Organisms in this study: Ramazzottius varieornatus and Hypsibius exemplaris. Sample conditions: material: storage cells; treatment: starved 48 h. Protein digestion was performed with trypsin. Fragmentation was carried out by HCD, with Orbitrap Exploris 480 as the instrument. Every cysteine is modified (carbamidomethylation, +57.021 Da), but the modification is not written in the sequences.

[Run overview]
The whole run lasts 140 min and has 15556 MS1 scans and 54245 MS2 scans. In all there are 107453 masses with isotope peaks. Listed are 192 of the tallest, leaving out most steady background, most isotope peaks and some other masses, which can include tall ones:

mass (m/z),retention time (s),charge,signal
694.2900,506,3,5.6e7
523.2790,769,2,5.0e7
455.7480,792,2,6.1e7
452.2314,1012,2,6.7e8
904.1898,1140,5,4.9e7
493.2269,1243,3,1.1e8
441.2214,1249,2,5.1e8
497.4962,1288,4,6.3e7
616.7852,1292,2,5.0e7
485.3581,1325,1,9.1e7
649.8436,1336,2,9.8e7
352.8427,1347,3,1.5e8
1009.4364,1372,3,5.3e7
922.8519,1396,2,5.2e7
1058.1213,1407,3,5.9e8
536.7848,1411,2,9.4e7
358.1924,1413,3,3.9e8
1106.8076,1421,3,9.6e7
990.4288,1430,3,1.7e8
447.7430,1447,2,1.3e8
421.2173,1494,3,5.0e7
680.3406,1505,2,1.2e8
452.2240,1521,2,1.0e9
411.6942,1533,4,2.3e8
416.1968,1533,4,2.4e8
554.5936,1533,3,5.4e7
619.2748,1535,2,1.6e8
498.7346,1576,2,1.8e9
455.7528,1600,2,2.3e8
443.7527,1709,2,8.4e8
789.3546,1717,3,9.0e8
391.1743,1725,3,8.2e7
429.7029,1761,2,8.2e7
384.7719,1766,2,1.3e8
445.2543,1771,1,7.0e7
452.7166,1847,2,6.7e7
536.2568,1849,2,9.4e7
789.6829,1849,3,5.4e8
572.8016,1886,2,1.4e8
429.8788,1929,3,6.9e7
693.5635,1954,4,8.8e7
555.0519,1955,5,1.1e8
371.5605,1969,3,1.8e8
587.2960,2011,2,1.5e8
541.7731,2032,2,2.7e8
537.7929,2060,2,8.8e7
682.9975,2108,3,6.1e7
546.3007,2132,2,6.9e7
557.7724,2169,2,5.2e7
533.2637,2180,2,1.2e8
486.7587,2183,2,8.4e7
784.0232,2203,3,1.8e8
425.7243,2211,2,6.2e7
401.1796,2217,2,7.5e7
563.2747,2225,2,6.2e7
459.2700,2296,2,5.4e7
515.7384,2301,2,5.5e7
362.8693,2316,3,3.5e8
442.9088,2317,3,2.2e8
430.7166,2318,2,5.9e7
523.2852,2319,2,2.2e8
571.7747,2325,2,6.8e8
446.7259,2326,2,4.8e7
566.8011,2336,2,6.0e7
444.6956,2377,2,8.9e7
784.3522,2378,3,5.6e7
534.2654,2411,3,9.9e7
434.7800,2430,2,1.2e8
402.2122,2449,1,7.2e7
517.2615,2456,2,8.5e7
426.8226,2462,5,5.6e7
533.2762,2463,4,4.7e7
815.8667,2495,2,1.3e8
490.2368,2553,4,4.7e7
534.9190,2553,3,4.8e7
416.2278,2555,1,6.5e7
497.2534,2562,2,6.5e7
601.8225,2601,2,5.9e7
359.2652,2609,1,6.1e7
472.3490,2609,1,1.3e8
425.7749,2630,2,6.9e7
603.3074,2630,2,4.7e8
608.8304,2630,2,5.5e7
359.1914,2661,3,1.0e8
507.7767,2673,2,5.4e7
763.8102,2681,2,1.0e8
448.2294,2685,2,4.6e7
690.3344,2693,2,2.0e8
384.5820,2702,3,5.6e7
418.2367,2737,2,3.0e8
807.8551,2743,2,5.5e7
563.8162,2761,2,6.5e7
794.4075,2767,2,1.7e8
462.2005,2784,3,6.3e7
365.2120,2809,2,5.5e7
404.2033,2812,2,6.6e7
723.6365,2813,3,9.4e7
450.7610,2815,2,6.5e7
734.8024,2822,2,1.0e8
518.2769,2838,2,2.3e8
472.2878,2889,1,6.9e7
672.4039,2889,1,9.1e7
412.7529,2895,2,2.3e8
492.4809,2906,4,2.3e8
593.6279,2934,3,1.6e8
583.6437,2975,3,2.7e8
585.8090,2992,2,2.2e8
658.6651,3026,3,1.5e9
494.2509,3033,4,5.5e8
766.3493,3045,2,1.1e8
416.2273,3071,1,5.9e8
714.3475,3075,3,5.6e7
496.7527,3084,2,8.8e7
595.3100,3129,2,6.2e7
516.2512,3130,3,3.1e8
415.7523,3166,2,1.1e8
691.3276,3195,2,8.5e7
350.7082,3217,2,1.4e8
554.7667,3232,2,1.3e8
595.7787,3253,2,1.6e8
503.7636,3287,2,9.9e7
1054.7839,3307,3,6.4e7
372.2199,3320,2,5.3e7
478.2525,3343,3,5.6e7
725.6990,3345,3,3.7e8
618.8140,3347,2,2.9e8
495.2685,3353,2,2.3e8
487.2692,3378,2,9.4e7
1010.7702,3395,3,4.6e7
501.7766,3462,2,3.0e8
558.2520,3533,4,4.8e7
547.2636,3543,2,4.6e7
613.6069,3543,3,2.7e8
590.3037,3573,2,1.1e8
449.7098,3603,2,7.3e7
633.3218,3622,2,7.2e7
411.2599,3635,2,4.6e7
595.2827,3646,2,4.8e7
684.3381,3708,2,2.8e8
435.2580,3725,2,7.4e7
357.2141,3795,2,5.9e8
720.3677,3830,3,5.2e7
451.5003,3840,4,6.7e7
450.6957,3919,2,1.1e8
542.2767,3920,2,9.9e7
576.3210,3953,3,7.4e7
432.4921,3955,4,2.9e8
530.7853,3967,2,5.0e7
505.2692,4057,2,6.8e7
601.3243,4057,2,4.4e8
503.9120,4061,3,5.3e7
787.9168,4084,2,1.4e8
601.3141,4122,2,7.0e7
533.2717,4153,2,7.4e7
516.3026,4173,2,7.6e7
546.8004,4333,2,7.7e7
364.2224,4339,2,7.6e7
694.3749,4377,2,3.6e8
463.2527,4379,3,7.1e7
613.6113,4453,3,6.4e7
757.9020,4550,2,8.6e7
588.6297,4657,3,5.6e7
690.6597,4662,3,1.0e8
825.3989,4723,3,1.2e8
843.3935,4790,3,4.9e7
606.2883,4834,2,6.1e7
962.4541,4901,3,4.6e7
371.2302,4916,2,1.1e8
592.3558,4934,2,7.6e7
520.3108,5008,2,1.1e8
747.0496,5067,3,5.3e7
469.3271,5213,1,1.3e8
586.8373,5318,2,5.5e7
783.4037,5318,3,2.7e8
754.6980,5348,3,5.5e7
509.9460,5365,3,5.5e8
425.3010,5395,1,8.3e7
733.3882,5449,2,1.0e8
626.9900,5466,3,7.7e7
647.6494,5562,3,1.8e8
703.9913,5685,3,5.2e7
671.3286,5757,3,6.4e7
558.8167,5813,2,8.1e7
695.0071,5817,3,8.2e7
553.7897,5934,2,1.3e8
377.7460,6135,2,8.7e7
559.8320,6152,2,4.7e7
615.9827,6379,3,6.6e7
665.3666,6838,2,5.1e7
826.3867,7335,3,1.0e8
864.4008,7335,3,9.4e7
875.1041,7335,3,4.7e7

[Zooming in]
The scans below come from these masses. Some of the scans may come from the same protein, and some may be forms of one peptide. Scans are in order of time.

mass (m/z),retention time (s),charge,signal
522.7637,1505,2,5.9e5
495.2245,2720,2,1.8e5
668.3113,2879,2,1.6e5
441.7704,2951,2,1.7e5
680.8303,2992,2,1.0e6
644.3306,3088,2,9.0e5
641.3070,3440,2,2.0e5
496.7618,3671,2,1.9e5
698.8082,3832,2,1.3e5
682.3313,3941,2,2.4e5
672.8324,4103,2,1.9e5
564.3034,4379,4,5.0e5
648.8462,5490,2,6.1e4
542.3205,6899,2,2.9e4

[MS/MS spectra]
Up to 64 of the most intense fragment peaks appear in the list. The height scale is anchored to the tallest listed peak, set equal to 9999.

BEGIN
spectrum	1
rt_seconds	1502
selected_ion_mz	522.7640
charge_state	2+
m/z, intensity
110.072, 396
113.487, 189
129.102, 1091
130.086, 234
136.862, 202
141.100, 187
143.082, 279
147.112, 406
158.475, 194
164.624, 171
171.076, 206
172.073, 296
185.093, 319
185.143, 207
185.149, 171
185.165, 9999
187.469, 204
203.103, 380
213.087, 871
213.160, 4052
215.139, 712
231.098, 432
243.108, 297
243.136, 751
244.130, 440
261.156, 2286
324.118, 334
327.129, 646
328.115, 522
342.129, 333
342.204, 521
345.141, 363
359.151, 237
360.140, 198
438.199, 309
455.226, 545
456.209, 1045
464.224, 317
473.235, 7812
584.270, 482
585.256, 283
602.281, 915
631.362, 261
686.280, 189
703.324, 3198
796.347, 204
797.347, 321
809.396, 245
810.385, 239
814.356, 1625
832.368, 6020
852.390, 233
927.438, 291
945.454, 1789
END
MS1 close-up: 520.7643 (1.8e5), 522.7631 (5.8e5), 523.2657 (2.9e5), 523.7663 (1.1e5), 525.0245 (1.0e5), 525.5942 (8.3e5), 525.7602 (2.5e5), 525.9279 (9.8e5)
Possible identities:
- VLETEPDNK: 0.99
From: peptidylprolyl isomerase (RvY_08084-1, A0A1D1V4I8)
Fragment ions:
| m/z | ion |
|---|---|
| 147.112 | y1 |
| 261.156 | y2 |
| 473.235 | y4 |
| 602.281 | y5 |
| 703.324 | y6 |
| 832.368 | y7 |
| 945.454 | y8 |
| 213.160 | b2 |
| 342.204 | b3 |
| 129.102 | y1-H2O |
| 130.086 | y1-NH3 |
| 244.130 | y2-NH3 |
| 455.226 | y4-H2O |
| 456.209 | y4-NH3 |
| 584.270 | y5-H2O |
| 585.256 | y5-NH3 |
| 814.356 | y7-H2O |
| 927.438 | y8-H2O |
| 464.224 | y8-H2O++ |
| 185.165 | a2 |
| 185.093 | int PD-CO |
| 203.103 | int ET-CO |
| 213.087 | int PD |
| 215.139 | int LE-CO |
| 231.098 | int ET |
| 243.136 | int LE |
| 324.118 | int EPD-H2O |
| 327.129 | int PDN |
| 342.129 | int EPD |
| 360.140 | int ETE |

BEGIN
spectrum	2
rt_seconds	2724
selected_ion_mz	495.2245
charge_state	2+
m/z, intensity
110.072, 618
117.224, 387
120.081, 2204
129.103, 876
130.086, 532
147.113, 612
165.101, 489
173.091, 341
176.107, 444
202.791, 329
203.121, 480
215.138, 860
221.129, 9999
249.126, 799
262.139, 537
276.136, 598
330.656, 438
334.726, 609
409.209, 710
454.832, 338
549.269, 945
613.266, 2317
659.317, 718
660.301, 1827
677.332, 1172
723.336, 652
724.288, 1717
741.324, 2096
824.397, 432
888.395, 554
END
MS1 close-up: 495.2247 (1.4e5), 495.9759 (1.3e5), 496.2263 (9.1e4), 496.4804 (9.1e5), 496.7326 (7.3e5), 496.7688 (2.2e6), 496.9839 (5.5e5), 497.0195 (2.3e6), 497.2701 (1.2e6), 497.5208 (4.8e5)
Possible identities:
- TFQGM[Oxidation]FDK: 0.95
From: peptidylprolyl isomerase (RvY_08084-1, A0A1D1V4I8)
Fragment ions:
| m/z | ion |
|---|---|
| 147.113 | y1 |
| 262.139 | y2 |
| 409.209 | y3 |
| 613.266 | y5 |
| 741.324 | y6 |
| 888.395 | y7 |
| 249.126 | b2 |
| 129.103 | y1-H2O |
| 130.086 | y1-NH3 |
| 549.269 | y5-CH4SO |
| 824.397 | y7-CH4SO |
| 221.129 | a2 |
| 276.136 | int FQ |
| 120.081 | imm F |

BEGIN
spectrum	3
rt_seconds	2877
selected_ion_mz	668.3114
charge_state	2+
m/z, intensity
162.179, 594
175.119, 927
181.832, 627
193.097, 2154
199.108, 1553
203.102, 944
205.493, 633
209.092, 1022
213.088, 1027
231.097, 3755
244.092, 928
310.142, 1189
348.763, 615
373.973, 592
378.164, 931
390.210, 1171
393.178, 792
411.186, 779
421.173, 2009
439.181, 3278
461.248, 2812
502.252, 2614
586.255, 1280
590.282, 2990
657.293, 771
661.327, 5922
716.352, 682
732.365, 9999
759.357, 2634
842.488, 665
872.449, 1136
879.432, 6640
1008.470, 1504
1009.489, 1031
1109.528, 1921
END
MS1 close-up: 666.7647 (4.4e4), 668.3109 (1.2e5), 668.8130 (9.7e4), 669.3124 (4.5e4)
Possible identities:
- EPTEFAAEASQR: 0.99
From: histone deacetylase (RvY_07958-1, A0A1D1V9Z0)
Fragment ions:
| m/z | ion |
|---|---|
| 175.119 | y1 |
| 390.210 | y3 |
| 461.248 | y4 |
| 661.327 | y6 |
| 732.365 | y7 |
| 879.432 | y8 |
| 1008.470 | y9 |
| 1109.528 | y10 |
| 209.092 | b2-H2O |
| 310.142 | b3-H2O |
| 439.181 | b4-H2O |
| 586.255 | b5-H2O |
| 657.293 | b6-H2O |
| 199.108 | a2 |
| 203.102 | int TE-CO |
| 213.088 | int TE-H2O |
| 231.097 | int TE |
| 378.164 | int TEF |

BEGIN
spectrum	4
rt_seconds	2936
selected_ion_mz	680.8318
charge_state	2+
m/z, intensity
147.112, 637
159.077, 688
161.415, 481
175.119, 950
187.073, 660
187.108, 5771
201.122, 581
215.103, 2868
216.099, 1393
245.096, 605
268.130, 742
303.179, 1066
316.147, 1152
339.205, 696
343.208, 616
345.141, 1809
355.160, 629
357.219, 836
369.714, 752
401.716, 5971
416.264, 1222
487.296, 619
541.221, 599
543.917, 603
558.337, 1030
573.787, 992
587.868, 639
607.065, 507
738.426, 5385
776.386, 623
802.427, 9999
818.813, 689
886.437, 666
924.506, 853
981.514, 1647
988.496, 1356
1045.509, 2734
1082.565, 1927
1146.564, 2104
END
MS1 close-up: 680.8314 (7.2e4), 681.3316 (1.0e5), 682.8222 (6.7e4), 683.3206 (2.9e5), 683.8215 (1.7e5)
Possible identities:
- DVTGGEPM[Oxidation]AALQR: 0.99
From: DUF19 domain-containing protein (RvY_00930-1, A0A1D1UEW8)
Fragment ions:
| m/z | ion |
|---|---|
| 175.119 | y1 |
| 303.179 | y2 |
| 416.264 | y3 |
| 487.296 | y4 |
| 558.337 | y5 |
| 802.427 | y7 |
| 401.716 | y7++ |
| 988.496 | y9 |
| 1045.509 | y10 |
| 1146.564 | y11 |
| 573.787 | y11++ |
| 215.103 | b2 |
| 316.147 | b3 |
| 738.426 | y7-CH4SO |
| 981.514 | y10-CH4SO |
| 1082.565 | y11-CH4SO |
| 355.160 | b4-H2O |
| 541.221 | b6-H2O |
| 187.108 | a2 |
| 159.077 | int TG |
| 187.073 | int GE |
| 201.122 | int VT |
| 216.099 | int TGG |
| 245.096 | int PM[Oxidation] |
| 345.141 | int TGGE |

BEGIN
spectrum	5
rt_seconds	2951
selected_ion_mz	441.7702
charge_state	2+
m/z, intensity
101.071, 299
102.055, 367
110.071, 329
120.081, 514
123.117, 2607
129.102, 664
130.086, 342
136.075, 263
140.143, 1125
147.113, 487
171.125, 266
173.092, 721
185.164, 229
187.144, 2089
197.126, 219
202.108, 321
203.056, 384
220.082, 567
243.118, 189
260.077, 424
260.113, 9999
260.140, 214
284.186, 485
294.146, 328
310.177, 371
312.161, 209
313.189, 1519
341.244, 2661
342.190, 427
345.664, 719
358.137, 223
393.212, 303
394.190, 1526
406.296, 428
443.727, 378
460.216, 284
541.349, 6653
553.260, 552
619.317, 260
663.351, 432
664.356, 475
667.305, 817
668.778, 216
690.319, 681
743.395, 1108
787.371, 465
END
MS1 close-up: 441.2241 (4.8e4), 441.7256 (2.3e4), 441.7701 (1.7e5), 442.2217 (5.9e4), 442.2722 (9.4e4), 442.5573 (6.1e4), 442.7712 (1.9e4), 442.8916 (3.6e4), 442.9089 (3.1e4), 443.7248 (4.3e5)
Possible identities: no reliable match

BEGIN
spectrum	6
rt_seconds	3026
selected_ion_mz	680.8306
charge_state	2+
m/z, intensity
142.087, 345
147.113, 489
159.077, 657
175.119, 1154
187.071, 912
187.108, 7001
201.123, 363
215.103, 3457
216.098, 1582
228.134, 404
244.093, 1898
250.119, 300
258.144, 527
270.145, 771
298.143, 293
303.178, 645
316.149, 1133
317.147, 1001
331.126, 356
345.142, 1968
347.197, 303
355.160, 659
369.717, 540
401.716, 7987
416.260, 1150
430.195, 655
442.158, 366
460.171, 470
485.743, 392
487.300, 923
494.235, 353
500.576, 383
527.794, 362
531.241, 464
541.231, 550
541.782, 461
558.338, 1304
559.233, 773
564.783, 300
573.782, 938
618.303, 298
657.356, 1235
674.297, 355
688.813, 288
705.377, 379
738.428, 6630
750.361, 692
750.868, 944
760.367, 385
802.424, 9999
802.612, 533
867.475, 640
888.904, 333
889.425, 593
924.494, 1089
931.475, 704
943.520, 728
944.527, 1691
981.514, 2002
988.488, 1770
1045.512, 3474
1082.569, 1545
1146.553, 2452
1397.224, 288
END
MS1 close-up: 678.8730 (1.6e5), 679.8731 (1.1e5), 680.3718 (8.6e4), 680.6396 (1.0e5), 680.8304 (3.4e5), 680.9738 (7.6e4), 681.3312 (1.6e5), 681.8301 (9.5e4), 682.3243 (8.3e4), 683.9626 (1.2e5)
The same precursor as scan 4, but 2 min later. Recurring here: scan 4's y4, y5, y7, y7++, y9, y10, y11 and y11++.
Possible identities:
- DVTGGEPM[Oxidation]AALQR: 0.99
From: DUF19 domain-containing protein (RvY_00930-1, A0A1D1UEW8)
Fragment ions:
| m/z | ion |
|---|---|
| 175.119 | y1 |
| 303.178 | y2 |
| 416.260 | y3 |
| 487.300 | y4 |
| 558.338 | y5 |
| 705.377 | y6 |
| 802.424 | y7 |
| 401.716 | y7++ |
| 931.475 | y8 |
| 988.488 | y9 |
| 1045.512 | y10 |
| 1146.553 | y11 |
| 573.782 | y11++ |
| 215.103 | b2 |
| 316.149 | b3 |
| 430.195 | b5 |
| 559.233 | b6 |
| 738.428 | y7-CH4SO |
| 369.717 | y7-CH4SO++ |
| 924.494 | y9-CH4SO |
| 485.743 | y9-H2O++ |
| 981.514 | y10-CH4SO |
| 541.782 | y11-CH4SO++ |
| 564.783 | y11-H2O++ |
| 298.143 | b3-H2O |
| 355.160 | b4-H2O |
| 541.231 | b6-H2O |
| 187.108 | a2 |
| 531.241 | a6 |
| 159.077 | int TG |
| 187.071 | int GE |
| 201.123 | int VT |
| 216.098 | int TGG |
| 244.093 | int GGE |
| 258.144 | int VTG |
| 345.142 | int TGGE |

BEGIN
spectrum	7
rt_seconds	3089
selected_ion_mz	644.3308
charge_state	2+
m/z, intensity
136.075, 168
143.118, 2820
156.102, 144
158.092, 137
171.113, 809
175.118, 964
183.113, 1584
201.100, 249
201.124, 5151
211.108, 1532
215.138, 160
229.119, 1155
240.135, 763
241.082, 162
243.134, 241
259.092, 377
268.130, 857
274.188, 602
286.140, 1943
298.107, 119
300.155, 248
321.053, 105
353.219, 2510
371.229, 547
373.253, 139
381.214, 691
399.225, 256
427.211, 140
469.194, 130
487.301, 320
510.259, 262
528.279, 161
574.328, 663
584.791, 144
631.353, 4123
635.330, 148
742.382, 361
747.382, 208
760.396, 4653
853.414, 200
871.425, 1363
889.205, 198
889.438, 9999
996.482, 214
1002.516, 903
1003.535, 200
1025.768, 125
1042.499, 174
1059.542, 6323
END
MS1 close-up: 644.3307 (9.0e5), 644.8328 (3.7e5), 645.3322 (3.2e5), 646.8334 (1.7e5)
Possible identities:
- EVGIEEGSNVVR: 0.99
From: GDP-mannose 4,6 dehydratase (RvY_06803-1, A0A1D1V9D7)
Fragment ions:
| m/z | ion |
|---|---|
| 175.118 | y1 |
| 274.188 | y2 |
| 373.253 | y3 |
| 487.301 | y4 |
| 574.328 | y5 |
| 631.353 | y6 |
| 760.396 | y7 |
| 889.438 | y8 |
| 1002.516 | y9 |
| 1059.542 | y10 |
| 229.119 | b2 |
| 286.140 | b3 |
| 399.225 | b4 |
| 158.092 | y1-NH3 |
| 742.382 | y7-H2O |
| 871.425 | y8-H2O |
| 211.108 | b2-H2O |
| 268.130 | b3-H2O |
| 381.214 | b4-H2O |
| 510.259 | b5-H2O |
| 201.124 | a2 |
| 371.229 | a4 |
| 635.330 | precursor-H2O++ |
| 143.118 | int GI-CO |
| 171.113 | int GI |
| 215.138 | int IE-CO |
| 241.082 | int EE-H2O |
| 243.134 | int IE |
| 259.092 | int EE |
| 300.155 | int GIE |

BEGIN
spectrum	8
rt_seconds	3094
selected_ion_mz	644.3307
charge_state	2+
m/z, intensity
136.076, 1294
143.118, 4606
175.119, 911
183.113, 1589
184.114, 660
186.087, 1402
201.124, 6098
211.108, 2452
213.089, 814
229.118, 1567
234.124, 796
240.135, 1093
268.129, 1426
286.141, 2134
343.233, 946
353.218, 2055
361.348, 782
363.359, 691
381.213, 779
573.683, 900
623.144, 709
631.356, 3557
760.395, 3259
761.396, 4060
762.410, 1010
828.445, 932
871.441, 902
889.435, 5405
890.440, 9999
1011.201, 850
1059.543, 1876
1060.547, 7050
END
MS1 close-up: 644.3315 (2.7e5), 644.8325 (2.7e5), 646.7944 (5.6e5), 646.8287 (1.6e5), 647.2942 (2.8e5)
The same precursor as scan 7 and at about the same time. Shared peaks include that scan's b2, b3, y1, y6, y7, y8 and y10.
Possible identities:
- EVGIEEGSNVVR: 0.99
From: GDP-mannose 4,6 dehydratase (RvY_06803-1, A0A1D1V9D7)
Fragment ions:
| m/z | ion |
|---|---|
| 175.119 | y1 |
| 631.356 | y6 |
| 760.395 | y7 |
| 889.435 | y8 |
| 1059.543 | y10 |
| 229.118 | b2 |
| 286.141 | b3 |
| 211.108 | b2-H2O |
| 268.129 | b3-H2O |
| 381.213 | b4-H2O |
| 201.124 | a2 |

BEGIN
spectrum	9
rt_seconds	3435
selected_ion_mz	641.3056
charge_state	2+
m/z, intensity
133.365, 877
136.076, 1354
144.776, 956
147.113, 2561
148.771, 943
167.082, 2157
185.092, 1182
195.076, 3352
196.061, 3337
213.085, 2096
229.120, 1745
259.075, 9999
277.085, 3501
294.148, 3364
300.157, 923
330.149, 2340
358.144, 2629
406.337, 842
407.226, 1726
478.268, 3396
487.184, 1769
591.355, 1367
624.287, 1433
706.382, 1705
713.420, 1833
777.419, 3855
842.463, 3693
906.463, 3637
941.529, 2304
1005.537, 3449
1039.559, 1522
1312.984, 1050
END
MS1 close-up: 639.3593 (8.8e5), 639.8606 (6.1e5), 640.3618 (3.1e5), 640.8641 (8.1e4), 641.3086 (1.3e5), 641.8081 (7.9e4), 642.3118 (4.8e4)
Possible identities:
- EM[Oxidation]VEADIALM[Oxidation]K: 0.99
From: GDP-mannose 4,6 dehydratase (RvY_06803-1, A0A1D1V9D7)
Fragment ions:
| m/z | ion |
|---|---|
| 147.113 | y1 |
| 294.148 | y2 |
| 478.268 | y4 |
| 591.355 | y5 |
| 706.382 | y6 |
| 777.419 | y7 |
| 906.463 | y8 |
| 1005.537 | y9 |
| 277.085 | b2 |
| 713.420 | y7-CH4SO |
| 842.463 | y8-CH4SO |
| 941.529 | y9-CH4SO |
| 213.085 | b2-CH4SO |
| 259.075 | b2-H2O |
| 358.144 | b3-H2O |
| 487.184 | b4-H2O |
| 229.120 | int VE |
| 300.157 | int VEA |

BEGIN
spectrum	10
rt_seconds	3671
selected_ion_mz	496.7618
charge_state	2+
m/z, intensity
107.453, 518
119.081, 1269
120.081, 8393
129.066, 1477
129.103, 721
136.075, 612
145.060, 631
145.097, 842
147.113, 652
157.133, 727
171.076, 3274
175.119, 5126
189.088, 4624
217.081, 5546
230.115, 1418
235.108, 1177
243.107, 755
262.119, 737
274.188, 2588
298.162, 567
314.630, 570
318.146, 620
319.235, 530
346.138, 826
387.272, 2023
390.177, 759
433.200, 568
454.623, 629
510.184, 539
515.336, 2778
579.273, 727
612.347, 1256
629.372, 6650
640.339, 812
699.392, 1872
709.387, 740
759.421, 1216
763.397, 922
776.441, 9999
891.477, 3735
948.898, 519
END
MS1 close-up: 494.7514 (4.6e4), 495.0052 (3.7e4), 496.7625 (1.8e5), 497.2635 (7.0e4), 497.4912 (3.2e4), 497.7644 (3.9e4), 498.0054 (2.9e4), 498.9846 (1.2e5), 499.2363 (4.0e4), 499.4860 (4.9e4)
Possible identities:
- TDFNQLVR: 0.99
From: GDP-mannose 4,6 dehydratase (RvY_06803-1, A0A1D1V9D7)
Fragment ions:
| m/z | ion |
|---|---|
| 175.119 | y1 |
| 274.188 | y2 |
| 387.272 | y3 |
| 629.372 | y5 |
| 776.441 | y6 |
| 217.081 | b2 |
| 612.347 | y5-NH3 |
| 759.421 | y6-NH3 |
| 346.138 | b3-H2O |
| 189.088 | a2 |
| 243.107 | int NQ |
| 262.119 | int FN |
| 390.177 | int FNQ |
| 120.081 | imm F |

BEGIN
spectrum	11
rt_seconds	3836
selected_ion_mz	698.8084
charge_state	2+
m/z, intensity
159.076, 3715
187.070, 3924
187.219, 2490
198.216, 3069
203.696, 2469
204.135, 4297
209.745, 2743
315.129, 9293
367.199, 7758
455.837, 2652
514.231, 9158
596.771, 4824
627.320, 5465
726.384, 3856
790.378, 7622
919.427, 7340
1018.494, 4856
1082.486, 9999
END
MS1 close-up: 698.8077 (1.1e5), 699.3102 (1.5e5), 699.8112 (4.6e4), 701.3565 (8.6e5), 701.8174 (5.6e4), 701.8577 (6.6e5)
Possible identities:
- ADQYEYIM[Oxidation]YGK: 0.99
From: DNA-directed RNA polymerases I, II, and III subunit RPABC3 (RvY_17782-1, A0A1D1W944)
Fragment ions:
| m/z | ion |
|---|---|
| 204.135 | y2 |
| 367.199 | y3 |
| 514.231 | y4 |
| 627.320 | y5 |
| 790.378 | y6 |
| 919.427 | y7 |
| 1082.486 | y8 |
| 187.070 | b2 |
| 315.129 | b3 |
| 726.384 | y6-CH4SO |
| 1018.494 | y8-CH4SO |
| 596.771 | y9-H2O++ |
| 159.076 | a2 |

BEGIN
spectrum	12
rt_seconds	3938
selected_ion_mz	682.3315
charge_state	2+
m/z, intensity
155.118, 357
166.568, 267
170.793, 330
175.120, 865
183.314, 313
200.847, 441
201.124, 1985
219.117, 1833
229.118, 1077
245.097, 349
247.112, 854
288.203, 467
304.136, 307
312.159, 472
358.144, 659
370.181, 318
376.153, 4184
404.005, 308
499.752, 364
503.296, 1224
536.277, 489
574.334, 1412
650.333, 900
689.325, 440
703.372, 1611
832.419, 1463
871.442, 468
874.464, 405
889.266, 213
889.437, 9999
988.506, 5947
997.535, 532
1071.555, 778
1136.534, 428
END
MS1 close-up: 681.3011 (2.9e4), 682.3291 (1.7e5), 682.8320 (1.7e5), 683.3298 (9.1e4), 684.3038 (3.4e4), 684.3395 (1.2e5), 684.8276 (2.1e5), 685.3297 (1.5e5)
Possible identities:
- DLM[Oxidation]VGEEASQLR: 0.99
From: Uncharacterized protein (RvY_00179-1, A0A1D1UCT3)
Fragment ions:
| m/z | ion |
|---|---|
| 175.120 | y1 |
| 288.203 | y2 |
| 503.296 | y4 |
| 574.334 | y5 |
| 703.372 | y6 |
| 832.419 | y7 |
| 889.437 | y8 |
| 988.506 | y9 |
| 229.118 | b2 |
| 376.153 | b3 |
| 871.442 | y8-H2O |
| 358.144 | b3-H2O |
| 201.124 | a2 |
| 650.333 | precursor-CH4SO++ |
| 219.117 | int M[Oxidation]V-CO |
| 247.112 | int M[Oxidation]V |

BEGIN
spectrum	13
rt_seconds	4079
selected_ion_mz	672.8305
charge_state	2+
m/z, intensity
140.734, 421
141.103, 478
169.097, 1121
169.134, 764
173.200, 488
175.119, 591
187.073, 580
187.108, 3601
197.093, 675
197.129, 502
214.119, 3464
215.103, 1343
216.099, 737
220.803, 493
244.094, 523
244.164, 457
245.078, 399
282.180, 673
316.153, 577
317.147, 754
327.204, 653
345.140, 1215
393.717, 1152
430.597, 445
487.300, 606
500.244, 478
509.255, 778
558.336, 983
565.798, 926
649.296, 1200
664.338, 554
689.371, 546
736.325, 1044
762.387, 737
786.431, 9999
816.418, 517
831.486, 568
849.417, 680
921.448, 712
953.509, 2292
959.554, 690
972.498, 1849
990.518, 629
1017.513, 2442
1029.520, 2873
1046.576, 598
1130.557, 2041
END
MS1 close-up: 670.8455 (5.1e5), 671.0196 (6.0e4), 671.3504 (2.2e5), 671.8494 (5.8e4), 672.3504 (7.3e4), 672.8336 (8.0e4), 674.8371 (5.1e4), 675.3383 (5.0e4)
Relative to scan 6, the neutral mass is about 16.00 Da lighter. The peaks in common include that scan's b2, b3, y1, y4 and y5. Shifted by that mass, divided by the ion's charge: scan 6's y6 to 689.371, y7 to 786.431, y7++ to 393.717, y9 to 972.498, y10 to 1029.520.
Possible identities:
- DVTGGEPMAALQR: 0.99
From: DUF19 domain-containing protein (RvY_00930-1, A0A1D1UEW8)
Fragment ions:
| m/z | ion |
|---|---|
| 175.119 | y1 |
| 487.300 | y4 |
| 558.336 | y5 |
| 689.371 | y6 |
| 786.431 | y7 |
| 393.717 | y7++ |
| 972.498 | y9 |
| 1029.520 | y10 |
| 1130.557 | y11 |
| 215.103 | b2 |
| 316.153 | b3 |
| 197.093 | b2-H2O |
| 187.108 | a2 |
| 187.073 | int GE |
| 216.099 | int TGG |
| 244.094 | int GGE |
| 345.140 | int TGGE |

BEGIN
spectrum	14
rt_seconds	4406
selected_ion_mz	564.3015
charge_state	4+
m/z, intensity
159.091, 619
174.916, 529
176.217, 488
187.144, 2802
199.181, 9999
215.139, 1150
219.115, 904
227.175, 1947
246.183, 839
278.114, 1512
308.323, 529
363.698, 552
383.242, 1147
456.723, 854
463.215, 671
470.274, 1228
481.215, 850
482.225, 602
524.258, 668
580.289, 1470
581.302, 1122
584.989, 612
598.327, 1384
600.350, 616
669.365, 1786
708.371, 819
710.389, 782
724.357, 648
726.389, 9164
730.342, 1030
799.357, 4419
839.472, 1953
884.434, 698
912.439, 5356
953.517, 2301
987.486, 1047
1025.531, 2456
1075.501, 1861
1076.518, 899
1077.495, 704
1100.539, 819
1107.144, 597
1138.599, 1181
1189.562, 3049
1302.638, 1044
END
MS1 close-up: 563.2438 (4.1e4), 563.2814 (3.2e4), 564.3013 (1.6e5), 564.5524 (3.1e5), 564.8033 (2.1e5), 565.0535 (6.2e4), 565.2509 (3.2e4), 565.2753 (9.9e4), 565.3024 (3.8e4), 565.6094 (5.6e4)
Possible identities:
- IISDVRPDEIYNLGAQSHVK: 0.99
From: GDP-mannose 4,6 dehydratase (RvY_06803-1, A0A1D1V9D7)
Fragment ions:
| m/z | ion |
|---|---|
| 246.183 | y2 |
| 383.242 | y3 |
| 470.274 | y4 |
| 598.327 | y5 |
| 669.365 | y6 |
| 726.389 | y7 |
| 363.698 | y7++ |
| 839.472 | y8 |
| 953.517 | y9 |
| 524.258 | y14+++ |
| 227.175 | b2 |
| 1025.531 | b9 |
| 1138.599 | b10 |
| 708.371 | b12++ |
| 581.302 | y5-NH3 |
| 884.434 | b16-NH3++ |
| 199.181 | a2 |
| 278.114 | int YN |

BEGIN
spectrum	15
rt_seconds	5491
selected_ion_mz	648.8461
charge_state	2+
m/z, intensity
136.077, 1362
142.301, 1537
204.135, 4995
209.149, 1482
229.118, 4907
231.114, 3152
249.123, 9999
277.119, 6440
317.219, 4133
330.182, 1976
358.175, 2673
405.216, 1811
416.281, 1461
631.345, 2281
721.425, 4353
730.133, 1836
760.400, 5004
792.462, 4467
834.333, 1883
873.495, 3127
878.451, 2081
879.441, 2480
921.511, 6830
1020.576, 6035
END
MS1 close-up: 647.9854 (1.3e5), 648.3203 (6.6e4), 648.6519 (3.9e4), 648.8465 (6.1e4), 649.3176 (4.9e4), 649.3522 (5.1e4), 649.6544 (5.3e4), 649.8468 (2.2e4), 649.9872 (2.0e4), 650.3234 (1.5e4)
Possible identities:
- EFVEASFAVIGK: 0.99
From: GDP-mannose 4,6 dehydratase (RvY_06803-1, A0A1D1V9D7)
Fragment ions:
| m/z | ion |
|---|---|
| 204.135 | y2 |
| 317.219 | y3 |
| 721.425 | y7 |
| 792.462 | y8 |
| 921.511 | y9 |
| 1020.576 | y10 |
| 277.119 | b2 |
| 358.175 | b3-H2O |
| 249.123 | a2 |
| 229.118 | int VE |
| 405.216 | int SFAV |

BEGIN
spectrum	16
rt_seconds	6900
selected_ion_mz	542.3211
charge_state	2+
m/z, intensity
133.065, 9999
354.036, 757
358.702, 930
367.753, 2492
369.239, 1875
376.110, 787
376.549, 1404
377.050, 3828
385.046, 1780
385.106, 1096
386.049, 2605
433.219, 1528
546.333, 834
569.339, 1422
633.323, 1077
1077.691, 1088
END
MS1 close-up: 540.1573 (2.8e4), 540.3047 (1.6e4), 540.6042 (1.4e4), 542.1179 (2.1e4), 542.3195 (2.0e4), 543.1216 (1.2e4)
Possible identities: unknown

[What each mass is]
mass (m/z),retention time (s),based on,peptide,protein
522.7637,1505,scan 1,VLETEPDNK,peptidylprolyl isomerase (A0A1D1V4I8)
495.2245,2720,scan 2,TFQGM[Oxidation]FDK,peptidylprolyl isomerase (A0A1D1V4I8)
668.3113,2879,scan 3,EPTEFAAEASQR,histone deacetylase (A0A1D1V9Z0)
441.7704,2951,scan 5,no label,-
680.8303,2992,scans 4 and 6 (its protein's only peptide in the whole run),DVTGGEPM[Oxidation]AALQR,DUF19 domain-containing protein (A0A1D1UEW8) (rests on one peptide)
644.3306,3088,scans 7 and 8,EVGIEEGSNVVR,"GDP-mannose 4,6 dehydratase (A0A1D1V9D7)"
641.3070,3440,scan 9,EM[Oxidation]VEADIALM[Oxidation]K,"GDP-mannose 4,6 dehydratase (A0A1D1V9D7)"
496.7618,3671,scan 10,TDFNQLVR,"GDP-mannose 4,6 dehydratase (A0A1D1V9D7)"
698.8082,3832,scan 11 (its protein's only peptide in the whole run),ADQYEYIM[Oxidation]YGK,"DNA-directed RNA polymerases I, II, and III subunit RPABC3 (A0A1D1W944) (rests on one peptide)"
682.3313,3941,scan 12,DLM[Oxidation]VGEEASQLR,Uncharacterized protein (A0A1D1UCT3)
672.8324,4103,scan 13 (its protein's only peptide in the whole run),DVTGGEPMAALQR,DUF19 domain-containing protein (A0A1D1UEW8) (rests on one peptide)
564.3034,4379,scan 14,IISDVRPDEIYNLGAQSHVK,"GDP-mannose 4,6 dehydratase (A0A1D1V9D7)"
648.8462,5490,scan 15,EFVEASFAVIGK,"GDP-mannose 4,6 dehydratase (A0A1D1V9D7)"
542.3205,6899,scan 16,no label,-

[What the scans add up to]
- Scans 1 and 2: 2 peptides of peptidylprolyl isomerase (RvY_08084-1, A0A1D1V4I8). These scans cover residues 389-397 and 420-427 of its 457 residues.
- Scans 7, 8, 9, 10, 14 and 15: 5 peptides of GDP-mannose 4,6 dehydratase (RvY_06803-1, A0A1D1V9D7). These scans cover residues 91-110, 278-289, 300-311 and 344-362 of its 367 residues.